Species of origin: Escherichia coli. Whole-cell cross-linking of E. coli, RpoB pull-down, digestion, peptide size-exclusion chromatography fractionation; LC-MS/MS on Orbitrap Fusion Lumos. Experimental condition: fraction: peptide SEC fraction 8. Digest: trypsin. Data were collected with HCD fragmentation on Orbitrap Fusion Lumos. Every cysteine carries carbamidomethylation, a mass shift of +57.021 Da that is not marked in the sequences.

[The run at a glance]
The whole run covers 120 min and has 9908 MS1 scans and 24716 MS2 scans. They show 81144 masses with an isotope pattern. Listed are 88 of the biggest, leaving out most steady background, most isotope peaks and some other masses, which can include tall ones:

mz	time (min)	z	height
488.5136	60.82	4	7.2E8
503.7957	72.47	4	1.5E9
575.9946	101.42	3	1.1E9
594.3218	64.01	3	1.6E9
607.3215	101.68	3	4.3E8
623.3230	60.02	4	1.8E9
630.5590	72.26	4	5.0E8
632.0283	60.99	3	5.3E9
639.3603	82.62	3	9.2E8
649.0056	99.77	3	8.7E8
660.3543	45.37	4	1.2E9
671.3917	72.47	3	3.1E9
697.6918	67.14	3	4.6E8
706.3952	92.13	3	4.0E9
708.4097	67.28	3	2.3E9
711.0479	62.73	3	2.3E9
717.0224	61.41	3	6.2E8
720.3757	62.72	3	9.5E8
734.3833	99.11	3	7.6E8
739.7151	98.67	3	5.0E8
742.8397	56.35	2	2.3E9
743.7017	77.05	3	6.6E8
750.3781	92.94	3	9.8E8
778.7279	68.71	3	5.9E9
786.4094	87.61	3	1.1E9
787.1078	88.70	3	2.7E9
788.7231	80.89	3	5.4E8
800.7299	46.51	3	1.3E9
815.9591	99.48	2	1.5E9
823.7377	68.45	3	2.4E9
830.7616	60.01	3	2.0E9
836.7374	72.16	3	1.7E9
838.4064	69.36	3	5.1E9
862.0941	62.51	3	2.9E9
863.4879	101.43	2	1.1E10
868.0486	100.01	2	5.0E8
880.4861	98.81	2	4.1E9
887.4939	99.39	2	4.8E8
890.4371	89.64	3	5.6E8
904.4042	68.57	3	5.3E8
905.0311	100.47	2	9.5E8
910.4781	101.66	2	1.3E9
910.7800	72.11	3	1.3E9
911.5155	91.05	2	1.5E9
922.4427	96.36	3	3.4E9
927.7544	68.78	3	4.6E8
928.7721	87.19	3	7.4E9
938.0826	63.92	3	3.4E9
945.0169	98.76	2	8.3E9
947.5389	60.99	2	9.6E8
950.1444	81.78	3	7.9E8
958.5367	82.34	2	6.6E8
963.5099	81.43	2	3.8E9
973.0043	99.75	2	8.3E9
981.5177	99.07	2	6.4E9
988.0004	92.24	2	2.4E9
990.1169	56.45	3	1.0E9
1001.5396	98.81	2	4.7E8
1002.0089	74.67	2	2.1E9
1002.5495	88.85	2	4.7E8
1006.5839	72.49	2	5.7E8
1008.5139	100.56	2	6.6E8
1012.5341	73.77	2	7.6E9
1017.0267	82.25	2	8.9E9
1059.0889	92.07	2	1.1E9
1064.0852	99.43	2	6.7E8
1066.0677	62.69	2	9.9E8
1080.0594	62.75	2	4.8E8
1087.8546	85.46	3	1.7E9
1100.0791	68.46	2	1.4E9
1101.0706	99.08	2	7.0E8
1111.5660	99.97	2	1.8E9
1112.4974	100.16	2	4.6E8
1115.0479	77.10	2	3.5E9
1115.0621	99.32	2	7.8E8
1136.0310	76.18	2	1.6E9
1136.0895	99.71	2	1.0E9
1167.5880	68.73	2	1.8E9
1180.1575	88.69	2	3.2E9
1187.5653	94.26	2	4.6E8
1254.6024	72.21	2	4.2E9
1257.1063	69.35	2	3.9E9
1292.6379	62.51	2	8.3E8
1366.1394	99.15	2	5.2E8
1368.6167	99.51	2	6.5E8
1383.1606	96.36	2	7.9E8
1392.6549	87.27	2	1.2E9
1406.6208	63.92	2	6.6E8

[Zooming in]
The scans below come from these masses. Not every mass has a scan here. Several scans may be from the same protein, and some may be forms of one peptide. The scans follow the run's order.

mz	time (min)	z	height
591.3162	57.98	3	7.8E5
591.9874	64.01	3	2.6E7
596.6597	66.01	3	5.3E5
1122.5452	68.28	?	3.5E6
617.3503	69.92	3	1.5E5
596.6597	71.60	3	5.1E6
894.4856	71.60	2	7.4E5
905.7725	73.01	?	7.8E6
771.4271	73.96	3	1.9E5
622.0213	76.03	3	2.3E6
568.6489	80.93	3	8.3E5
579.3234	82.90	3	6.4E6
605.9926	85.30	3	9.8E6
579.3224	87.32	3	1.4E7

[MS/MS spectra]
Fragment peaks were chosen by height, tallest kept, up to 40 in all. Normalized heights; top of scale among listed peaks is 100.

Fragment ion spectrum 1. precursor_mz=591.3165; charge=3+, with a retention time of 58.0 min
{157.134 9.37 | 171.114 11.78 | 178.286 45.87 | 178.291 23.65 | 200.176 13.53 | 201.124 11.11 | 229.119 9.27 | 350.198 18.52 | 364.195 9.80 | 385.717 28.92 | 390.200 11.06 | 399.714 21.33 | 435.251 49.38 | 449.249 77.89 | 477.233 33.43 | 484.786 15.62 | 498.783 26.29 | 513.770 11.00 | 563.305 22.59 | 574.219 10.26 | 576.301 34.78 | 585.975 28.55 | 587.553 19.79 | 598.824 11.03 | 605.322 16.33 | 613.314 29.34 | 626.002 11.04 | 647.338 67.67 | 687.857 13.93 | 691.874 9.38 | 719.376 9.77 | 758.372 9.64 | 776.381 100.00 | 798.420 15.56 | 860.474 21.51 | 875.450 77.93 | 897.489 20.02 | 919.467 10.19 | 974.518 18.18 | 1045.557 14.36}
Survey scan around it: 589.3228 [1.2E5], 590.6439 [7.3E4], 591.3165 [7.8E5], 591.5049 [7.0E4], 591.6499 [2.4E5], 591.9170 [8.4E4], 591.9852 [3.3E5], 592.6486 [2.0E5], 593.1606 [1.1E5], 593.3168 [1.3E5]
Match: M[Oxidation]NKE[Dehydrated]ILAVVEAVSNEK
Match probability: 85%
Annotated peaks:
- y7, 776.381
- y8, 875.450
- b8^2+, 449.249
- y6, 647.338
- y5, 576.301
- y4, 477.233
- b9^2+, 498.783
- b10^2+, 563.305
- b7^2+, 399.714
- b8, 897.489
- y9, 974.518
- b7, 798.420
- y10, 1045.557
- AV internal, 171.114
- VE-CO internal, 201.124
- y3, 390.200
- b11^2+, 598.824
- b6^2+, 364.195
- y7-H2O, 758.372
- b13^2+, 691.874
- VE internal, 229.119

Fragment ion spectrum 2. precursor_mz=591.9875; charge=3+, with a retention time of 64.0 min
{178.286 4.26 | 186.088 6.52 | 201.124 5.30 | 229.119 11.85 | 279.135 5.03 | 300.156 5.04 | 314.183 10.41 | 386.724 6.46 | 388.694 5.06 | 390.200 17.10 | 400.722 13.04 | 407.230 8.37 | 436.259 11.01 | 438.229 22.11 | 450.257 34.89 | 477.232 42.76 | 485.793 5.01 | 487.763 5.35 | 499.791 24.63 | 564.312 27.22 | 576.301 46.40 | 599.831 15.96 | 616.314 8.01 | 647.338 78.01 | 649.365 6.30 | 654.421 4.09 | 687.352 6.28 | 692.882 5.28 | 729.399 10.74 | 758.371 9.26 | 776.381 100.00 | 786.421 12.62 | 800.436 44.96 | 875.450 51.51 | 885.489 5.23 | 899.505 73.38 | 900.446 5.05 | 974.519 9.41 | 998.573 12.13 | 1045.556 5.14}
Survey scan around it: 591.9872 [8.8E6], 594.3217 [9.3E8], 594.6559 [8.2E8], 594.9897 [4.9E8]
Relative to scan 1, this peptide measures about 2.01 Da heavier. Recurring here: scan 1's y3, y4, y5, y6, y7, y8, y9 and y10. Moved by the same mass, divided by the ion's charge: scan 1's b7 to 800.436, b7^2+ to 400.722, b8 to 899.505, b8^2+ to 450.257, b9^2+ to 499.791.
Match: MNKEILAVVEAVSNEK
Match probability: 99%
Annotated peaks:
- y7, 776.381
- y6, 647.338
- b8, 899.505
- y8, 875.450
- y5, 576.301
- b7, 800.436
- y4, 477.232
- b8^2+, 450.257
- b10^2+, 564.312
- b9^2+, 499.791
- y8^2+, 438.229
- y3, 390.200
- b11^2+, 599.831
- b7^2+, 400.722
- b9, 998.573
- VE internal, 229.119
- b6, 729.399
- y9, 974.519
- y7-H2O, 758.371
- b5, 616.314
- b12^2+, 649.365
- y9^2+, 487.763
- VE-CO internal, 201.124
- b13^2+, 692.882
- y10, 1045.556
- y7^2+, 388.694
- VEA internal, 300.156

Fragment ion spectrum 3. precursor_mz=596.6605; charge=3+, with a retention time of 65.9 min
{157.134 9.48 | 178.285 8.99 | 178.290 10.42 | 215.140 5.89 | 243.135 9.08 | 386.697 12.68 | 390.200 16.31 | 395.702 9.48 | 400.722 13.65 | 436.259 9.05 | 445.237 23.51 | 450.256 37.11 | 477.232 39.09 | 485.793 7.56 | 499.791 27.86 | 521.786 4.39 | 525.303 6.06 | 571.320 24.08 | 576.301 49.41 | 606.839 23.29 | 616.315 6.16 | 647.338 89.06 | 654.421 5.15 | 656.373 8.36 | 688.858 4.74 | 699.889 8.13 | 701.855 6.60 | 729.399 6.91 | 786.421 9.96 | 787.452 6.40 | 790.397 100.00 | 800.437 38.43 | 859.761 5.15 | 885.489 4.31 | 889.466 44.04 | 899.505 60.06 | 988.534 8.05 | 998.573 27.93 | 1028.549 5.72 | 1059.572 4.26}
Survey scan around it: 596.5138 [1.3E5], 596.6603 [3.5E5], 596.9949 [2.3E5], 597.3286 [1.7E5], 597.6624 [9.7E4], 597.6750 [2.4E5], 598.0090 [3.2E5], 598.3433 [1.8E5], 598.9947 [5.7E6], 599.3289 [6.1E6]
Relative to scan 2, this peptide measures about 14.02 Da heavier. Recurring here: scan 2's b8, b8^2+, b9, b9^2+, y3, y4, y5 and y6. Moved by the same mass, divided by the ion's charge: that scan's b10^2+ to 571.320, b11^2+ to 606.839, b12^2+ to 656.373, b13^2+ to 699.889, y7 to 790.397.
Match: MNKEILAVVE[Methyl]AVSNEK
Match probability: 90%
Annotated peaks:
- y7, 790.397
- y6, 647.338
- b8, 899.505
- y5, 576.301
- y8, 889.466
- y4, 477.232
- b7, 800.437
- b8^2+, 450.256
- b9, 998.573
- b9^2+, 499.791
- b10^2+, 571.320
- y8^2+, 445.237
- b11^2+, 606.839
- y3, 390.200
- b7^2+, 400.722
- y7-H2O^2+, 386.697
- y7^2+, 395.702
- EI internal, 243.135
- b12^2+, 656.373
- b13^2+, 699.889
- y9, 988.534
- b6, 729.399
- b5, 616.315
- EI-CO internal, 215.140
- y10, 1059.572

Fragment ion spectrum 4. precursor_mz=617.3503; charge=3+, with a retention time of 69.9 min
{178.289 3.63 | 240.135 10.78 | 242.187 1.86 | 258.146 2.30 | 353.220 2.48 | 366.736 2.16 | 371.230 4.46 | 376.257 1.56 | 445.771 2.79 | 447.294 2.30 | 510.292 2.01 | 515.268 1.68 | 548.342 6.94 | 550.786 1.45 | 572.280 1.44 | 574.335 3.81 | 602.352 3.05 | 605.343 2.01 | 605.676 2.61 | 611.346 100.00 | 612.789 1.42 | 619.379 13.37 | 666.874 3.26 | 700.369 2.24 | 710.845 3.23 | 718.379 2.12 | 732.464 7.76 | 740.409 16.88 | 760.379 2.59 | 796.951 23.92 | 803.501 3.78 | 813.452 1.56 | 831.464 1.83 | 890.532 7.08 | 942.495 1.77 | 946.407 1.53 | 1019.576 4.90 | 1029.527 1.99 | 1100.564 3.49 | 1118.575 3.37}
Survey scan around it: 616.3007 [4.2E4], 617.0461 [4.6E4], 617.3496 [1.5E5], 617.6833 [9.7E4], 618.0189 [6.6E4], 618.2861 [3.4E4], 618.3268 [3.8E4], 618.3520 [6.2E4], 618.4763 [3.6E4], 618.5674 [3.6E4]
Match: EKIFEALESALATATKK
Match probability: 99%
Annotated peaks:
- parent-H2O^3+, 611.346
- y15^2+, 796.951
- y14^2+, 740.409
- y6, 619.379
- b2-H2O, 240.135
- y7, 732.464
- y9, 890.532
- y5, 548.342
- y10, 1019.576
- b3, 371.230
- y16^3+, 574.335
- y8, 803.501
- b10-H2O, 1100.564
- b10, 1118.575
- y13^2+, 666.874
- y12^2+, 602.352
- y9^2+, 445.771
- b3-H2O, 353.220
- b2, 258.146
- y4, 447.294
- b6-H2O, 700.369
- y7^2+, 366.736
- b6, 718.379
- y10^2+, 510.292
- b9-H2O, 1029.527
- KI internal, 242.187
- b7, 831.464
- b8-H2O, 942.495
- b9-H2O^2+, 515.268
- y3, 376.257
- b7-H2O, 813.452
- b10-H2O^2+, 550.786

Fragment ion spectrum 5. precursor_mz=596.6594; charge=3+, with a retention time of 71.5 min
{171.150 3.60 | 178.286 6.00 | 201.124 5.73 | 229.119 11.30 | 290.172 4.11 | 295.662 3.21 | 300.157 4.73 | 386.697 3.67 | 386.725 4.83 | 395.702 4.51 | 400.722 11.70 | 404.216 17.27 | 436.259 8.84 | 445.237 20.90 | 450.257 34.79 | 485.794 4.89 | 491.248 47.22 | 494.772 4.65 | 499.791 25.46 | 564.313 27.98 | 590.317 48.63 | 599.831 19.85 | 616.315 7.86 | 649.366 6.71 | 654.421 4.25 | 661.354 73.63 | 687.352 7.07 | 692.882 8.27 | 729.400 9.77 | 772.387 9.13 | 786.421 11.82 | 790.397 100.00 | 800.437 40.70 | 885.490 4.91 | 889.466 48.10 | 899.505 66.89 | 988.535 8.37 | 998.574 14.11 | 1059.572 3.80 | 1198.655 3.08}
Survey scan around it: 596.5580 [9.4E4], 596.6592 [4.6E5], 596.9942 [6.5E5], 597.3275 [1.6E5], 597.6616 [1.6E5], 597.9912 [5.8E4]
The same precursor as scan 3, but 6 min later. A modification may sit on another residue here, which would move the fragments between the two sites. Recurring here: scan 3's b9, b9^2+, y7, y7^2+, y8, y8^2+, y9 and y10.
Match: MNKEILAVVEAVSNE[Methyl]K
Match probability: 90%
Annotated peaks:
- y7, 790.397
- y6, 661.354
- b8, 899.505
- y5, 590.317
- y8, 889.466
- y4, 491.248
- b7, 800.437
- b8^2+, 450.257
- b10^2+, 564.313
- b9^2+, 499.791
- y8^2+, 445.237
- b11^2+, 599.831
- y3, 404.216
- b9, 998.574
- b7^2+, 400.722
- VE internal, 229.119
- b6, 729.400
- y7-H2O, 772.387
- y9, 988.535
- b13^2+, 692.882
- b5, 616.315
- b12^2+, 649.366
- VE-CO internal, 201.124
- VEA internal, 300.157
- y9^2+, 494.772
- y7^2+, 395.702
- y2, 290.172
- y10, 1059.572
- y7-H2O^2+, 386.697
- y5^2+, 295.662
- b11, 1198.655

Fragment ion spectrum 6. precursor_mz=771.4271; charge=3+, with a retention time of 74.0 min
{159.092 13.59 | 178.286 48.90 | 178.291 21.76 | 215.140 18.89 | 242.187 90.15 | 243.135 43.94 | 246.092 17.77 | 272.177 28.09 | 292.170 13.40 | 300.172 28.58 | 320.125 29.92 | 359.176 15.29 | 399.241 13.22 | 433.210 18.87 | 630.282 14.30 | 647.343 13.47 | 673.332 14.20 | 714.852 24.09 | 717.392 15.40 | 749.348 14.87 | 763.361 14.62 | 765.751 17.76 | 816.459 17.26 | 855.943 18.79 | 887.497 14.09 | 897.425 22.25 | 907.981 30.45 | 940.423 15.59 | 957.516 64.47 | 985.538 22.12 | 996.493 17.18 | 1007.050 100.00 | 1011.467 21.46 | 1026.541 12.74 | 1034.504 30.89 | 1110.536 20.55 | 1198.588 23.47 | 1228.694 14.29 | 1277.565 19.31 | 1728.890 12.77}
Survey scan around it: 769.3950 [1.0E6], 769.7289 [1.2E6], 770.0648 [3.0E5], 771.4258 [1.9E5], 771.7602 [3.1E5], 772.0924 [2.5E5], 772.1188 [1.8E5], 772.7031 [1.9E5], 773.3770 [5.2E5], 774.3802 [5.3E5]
Match: WLVVDE[Methyl]VTQPTKEITLEAAR
Match probability: 25%
Alternative assignments: WLVVD[Methyl]EVTQPTKEITLEAAR (10%)
The fragments leave the site open.
Annotated peaks for the first candidate:
- y18^2+, 1007.050
- y17^2+, 957.516
- y16^2+, 907.981
- b2, 300.172
- a2, 272.177
- parent-NH3^3+, 765.751
- y11, 1228.694
- imm W, 159.092
- b3, 399.241

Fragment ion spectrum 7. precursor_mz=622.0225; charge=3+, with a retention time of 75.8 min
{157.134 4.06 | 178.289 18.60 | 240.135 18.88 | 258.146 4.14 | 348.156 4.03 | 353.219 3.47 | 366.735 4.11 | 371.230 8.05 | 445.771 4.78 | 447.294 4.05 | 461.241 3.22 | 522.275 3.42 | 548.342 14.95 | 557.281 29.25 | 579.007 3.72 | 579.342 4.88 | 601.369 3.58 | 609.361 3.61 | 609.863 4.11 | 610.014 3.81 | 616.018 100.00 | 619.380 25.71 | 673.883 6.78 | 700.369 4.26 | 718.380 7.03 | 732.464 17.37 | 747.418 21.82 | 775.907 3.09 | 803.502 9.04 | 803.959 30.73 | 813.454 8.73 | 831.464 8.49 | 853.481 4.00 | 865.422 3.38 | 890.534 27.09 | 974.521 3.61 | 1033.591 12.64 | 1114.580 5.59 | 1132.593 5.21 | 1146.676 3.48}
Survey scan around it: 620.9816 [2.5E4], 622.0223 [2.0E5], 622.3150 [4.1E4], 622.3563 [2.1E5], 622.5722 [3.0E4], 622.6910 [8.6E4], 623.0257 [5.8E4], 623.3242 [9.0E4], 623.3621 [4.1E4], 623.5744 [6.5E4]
Compared with scan 4, the neutral mass is about 14.02 Da heavier. Shared peaks include that scan's y4, y5, y6, y7, y7^2+, y8, y9 and y9^2+. Shifted by that mass, divided by the ion's charge: scan 4's b10 to 1132.593, y10 to 1033.591, y12^2+ to 609.361, y13^2+ to 673.883, y14^2+ to 747.418.
Match: EKIFEALE[Methyl]SALATATKK
Match probability: 90%
Annotated peaks:
- parent-H2O^3+, 616.018
- y15^2+, 803.959
- y9, 890.534
- y6, 619.380
- y14^2+, 747.418
- b2-H2O, 240.135
- y7, 732.464
- y5, 548.342
- y10, 1033.591
- y8, 803.502
- b7-H2O, 813.454
- b7, 831.464
- b3, 371.230
- b6, 718.380
- y13^2+, 673.883
- b10-H2O, 1114.580
- b10, 1132.593
- y16^3+ M+1, 579.342
- y9^2+, 445.771
- b6-H2O, 700.369
- b2, 258.146
- y12^2+ M+1, 609.863
- y7^2+, 366.735
- y4, 447.294
- FEA internal, 348.156
- y16^3+, 579.007
- y12^2+, 609.361
- b8, 974.521
- y6-H2O, 601.369
- y11, 1146.676
- b3-H2O, 353.219
- b9-H2O^2+, 522.275
- IFEA internal, 461.241

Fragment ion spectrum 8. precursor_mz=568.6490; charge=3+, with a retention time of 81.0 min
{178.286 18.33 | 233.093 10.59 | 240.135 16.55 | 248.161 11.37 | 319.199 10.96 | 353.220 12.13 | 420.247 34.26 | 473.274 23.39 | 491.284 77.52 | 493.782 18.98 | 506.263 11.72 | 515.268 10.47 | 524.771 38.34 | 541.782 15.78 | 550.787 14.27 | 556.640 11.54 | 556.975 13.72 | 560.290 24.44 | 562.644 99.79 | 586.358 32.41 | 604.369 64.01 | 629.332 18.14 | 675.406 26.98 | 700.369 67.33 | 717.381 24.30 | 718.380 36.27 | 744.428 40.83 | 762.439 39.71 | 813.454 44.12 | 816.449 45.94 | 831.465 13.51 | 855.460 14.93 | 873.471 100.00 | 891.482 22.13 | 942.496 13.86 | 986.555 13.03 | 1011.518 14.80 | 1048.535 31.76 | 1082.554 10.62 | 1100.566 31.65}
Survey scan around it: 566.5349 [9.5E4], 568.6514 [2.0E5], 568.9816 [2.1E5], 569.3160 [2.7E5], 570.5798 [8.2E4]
Compared with scan 4, this peptide measures about 146.10 Da lighter. Recurring here: that scan's b6 and b7. Shifted by that mass: that scan's y10 to 873.471 (y9 here).
Match: EKIFEALE[Dehydrated]SALATATK
Match probability: 70%
Alternative assignments: EKIFEALES[Dehydrated]ALATATK (20%)
The fragments leave the site open.
Annotated peaks for the first candidate:
- y9, 873.471
- parent-H2O^3+, 562.644
- y5, 491.284
- b6-H2O, 700.369
- y6, 604.369
- b7-H2O, 813.454
- y8-H2O, 744.428
- y8, 762.439
- b6, 718.380
- y4, 420.247
- y6-H2O, 586.358
- b10, 1100.566
- y7, 675.406
- y5-H2O, 473.274
- y10^2+, 493.782
- b5-H2O, 629.332
- b2-H2O, 240.135
- b10-H2O^2+, 541.782
- y9-H2O, 855.460
- b9-H2O, 1011.518
- b10^2+, 550.787
- b8, 942.496
- b7, 831.465
- y10, 986.555
- b3-H2O, 353.220
- b9-H2O^2+, 506.263
- y2, 248.161
- y3, 319.199
- b10-H2O, 1082.554
- b9^2+, 515.268

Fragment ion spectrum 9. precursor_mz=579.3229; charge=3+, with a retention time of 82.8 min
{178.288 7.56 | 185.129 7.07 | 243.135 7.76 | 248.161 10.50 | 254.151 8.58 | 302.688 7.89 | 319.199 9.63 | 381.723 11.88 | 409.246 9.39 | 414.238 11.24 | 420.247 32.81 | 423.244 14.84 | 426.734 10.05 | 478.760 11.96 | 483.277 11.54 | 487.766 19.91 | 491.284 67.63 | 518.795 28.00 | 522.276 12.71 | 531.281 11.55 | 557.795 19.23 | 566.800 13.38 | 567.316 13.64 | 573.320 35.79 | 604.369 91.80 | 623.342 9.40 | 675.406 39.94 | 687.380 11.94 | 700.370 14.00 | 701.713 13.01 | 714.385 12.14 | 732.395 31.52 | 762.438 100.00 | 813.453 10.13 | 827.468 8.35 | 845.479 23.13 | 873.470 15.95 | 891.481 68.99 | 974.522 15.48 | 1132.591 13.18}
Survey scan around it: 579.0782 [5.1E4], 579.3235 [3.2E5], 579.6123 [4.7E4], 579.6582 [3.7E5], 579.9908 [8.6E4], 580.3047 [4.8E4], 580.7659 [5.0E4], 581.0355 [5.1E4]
Against scan 7, this peptide measures about 128.10 Da lighter. Recurring here: that scan's b8 and b10. Shifted by that mass, divided by the ion's charge: that scan's y4 to 319.199 (y3 here), y5 to 420.247 (y4 here), y6 to 491.284 (y5 here), y7 to 604.369 (y6 here), y7^2+ to 302.688 (y6^2+ here).
Match: E[Methyl]KIFEALESALATATK
Match probability: 75%
Alternative assignments: EK[Methyl]IFEALESALATATK (10%); EKIFE[Methyl]ALESALATATK (5%)
The fragments leave the site open.
Annotated peaks for the first candidate:
- y8, 762.438
- y6, 604.369
- y9, 891.481
- y5, 491.284
- y7, 675.406
- parent-H2O^3+, 573.320
- y4, 420.247
- b6, 732.395
- b7, 845.479
- b8^2+, 487.766
- b10-H2O^2+, 557.795
- y9-H2O, 873.470
- b8, 974.522
- b7^2+, 423.244
- b10^2+, 566.800
- b10, 1132.591
- b9-H2O^2+, 522.276
- b6-H2O, 714.385
- b8-H2O^2+, 478.760
- y8^2+, 381.723
- b9^2+, 531.281
- b7-H2O^2+, 414.238
- y2, 248.161
- y3, 319.199
- b11^2+, 623.342
- b2-H2O, 254.151
- b7-H2O, 827.468
- y6^2+, 302.688
- LE internal, 243.135
- AL internal, 185.129

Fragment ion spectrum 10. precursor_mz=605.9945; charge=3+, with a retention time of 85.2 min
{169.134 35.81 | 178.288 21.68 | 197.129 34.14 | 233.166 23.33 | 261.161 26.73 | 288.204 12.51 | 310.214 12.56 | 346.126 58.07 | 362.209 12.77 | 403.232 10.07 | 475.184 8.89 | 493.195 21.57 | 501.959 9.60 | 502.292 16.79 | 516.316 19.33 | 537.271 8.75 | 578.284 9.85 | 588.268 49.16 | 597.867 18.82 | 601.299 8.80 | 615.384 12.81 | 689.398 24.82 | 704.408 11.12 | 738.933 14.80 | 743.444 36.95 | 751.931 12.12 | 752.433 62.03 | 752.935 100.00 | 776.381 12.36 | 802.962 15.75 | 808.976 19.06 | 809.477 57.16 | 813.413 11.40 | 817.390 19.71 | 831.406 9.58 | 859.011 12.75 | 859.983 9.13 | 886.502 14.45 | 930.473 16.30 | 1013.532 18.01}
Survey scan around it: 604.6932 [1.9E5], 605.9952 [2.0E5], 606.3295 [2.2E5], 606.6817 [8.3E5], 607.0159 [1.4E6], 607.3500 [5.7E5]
Match: [Acetyl]-MNKEILAVVEAVSNEK
Match probability: 55%
Annotated peaks:
- y7, 776.381

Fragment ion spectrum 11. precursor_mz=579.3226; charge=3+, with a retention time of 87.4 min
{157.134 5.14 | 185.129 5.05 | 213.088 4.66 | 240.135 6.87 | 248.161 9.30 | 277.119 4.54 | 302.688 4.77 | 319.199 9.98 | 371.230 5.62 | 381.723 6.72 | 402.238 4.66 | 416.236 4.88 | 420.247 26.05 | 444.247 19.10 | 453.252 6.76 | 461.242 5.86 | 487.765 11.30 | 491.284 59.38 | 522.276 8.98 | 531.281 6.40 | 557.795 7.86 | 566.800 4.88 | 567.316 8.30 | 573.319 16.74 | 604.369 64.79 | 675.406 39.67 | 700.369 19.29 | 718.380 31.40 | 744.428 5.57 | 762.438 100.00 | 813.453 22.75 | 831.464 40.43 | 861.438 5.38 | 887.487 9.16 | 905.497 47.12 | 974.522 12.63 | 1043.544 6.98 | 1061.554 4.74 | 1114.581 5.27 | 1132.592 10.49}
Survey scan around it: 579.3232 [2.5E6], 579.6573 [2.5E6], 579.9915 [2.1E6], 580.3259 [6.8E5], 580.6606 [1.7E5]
Compared with scan 7, the neutral mass is about 128.10 Da lighter. Recurring here: scan 7's b3, b6, b7, b8 and b10. Moved by the same mass, divided by the ion's charge: scan 7's y4 to 319.199 (y3 here), y5 to 420.247 (y4 here), y6 to 491.284 (y5 here), y7 to 604.369 (y6 here), y7^2+ to 302.688 (y6^2+ here).
Match: EKIFEALE[Methyl]SALATATK
Match probability: 90%
Annotated peaks:
- y8, 762.438
- y6, 604.369
- y5, 491.284
- y9, 905.497
- b7, 831.464
- y7, 675.406
- b6, 718.380
- y4, 420.247
- b7-H2O, 813.453
- b6-H2O, 700.369
- y9-H2O^2+, 444.247
- parent-H2O^3+, 573.319
- b8, 974.522
- b8^2+, 487.765
- b10, 1132.592
- y3, 319.199
- y2, 248.161
- y9-H2O, 887.487
- b9-H2O^2+, 522.276
- b10-H2O^2+, 557.795
- b9-H2O, 1043.544
- b2-H2O, 240.135
- y9^2+, 453.252
- y8^2+, 381.723
- b9^2+, 531.281
- IFEA internal, 461.242
- b3, 371.230
- y8-H2O, 744.428
- b10-H2O, 1114.581
- AL-CO internal, 157.134
- AL internal, 185.129
- b7^2+, 416.236
- b10^2+, 566.800
- y6^2+, 302.688
- b9, 1061.554
- y4-H2O, 402.238
- FE internal, 277.119

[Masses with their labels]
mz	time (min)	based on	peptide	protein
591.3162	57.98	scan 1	M[Oxidation]NKE[Dehydrated]ILAVVEAVSNEK	nusA
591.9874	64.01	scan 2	MNKEILAVVEAVSNEK	nusA
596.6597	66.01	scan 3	MNKEILAVVE[Methyl]AVSNEK	nusA
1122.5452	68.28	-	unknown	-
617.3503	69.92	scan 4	EKIFEALESALATATKK	nusA
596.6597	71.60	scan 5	MNKEILAVVEAVSNE[Methyl]K	nusA
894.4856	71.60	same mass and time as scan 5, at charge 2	MNKEILAVVEAVSNE[Methyl]K	nusA
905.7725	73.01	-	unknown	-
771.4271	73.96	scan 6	WLVVDE[Methyl]VTQPTKEITLEAAR (only a guess)	nusA, if the peptide is right
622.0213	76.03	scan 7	EKIFEALE[Methyl]SALATATKK	nusA
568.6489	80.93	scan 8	EKIFEALE[Dehydrated]SALATATK (site uncertain)	nusA
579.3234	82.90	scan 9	E[Methyl]KIFEALESALATATK (site uncertain)	nusA
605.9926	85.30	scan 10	[Acetyl]-MNKEILAVVEAVSNEK (uncertain)	nusA, if the peptide is right
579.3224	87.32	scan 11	EKIFEALE[Methyl]SALATATK	nusA

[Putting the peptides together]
- Scans 1, 2, 3, 4, 5, 7, 8, 9 and 11: 3 peptides of Transcription termination/antitermination protein NusA (nusA, P0AFF8). These scans cover residues 1-16 and 21-37 of its 495 residues. Scans 6 and 10 may belong here too.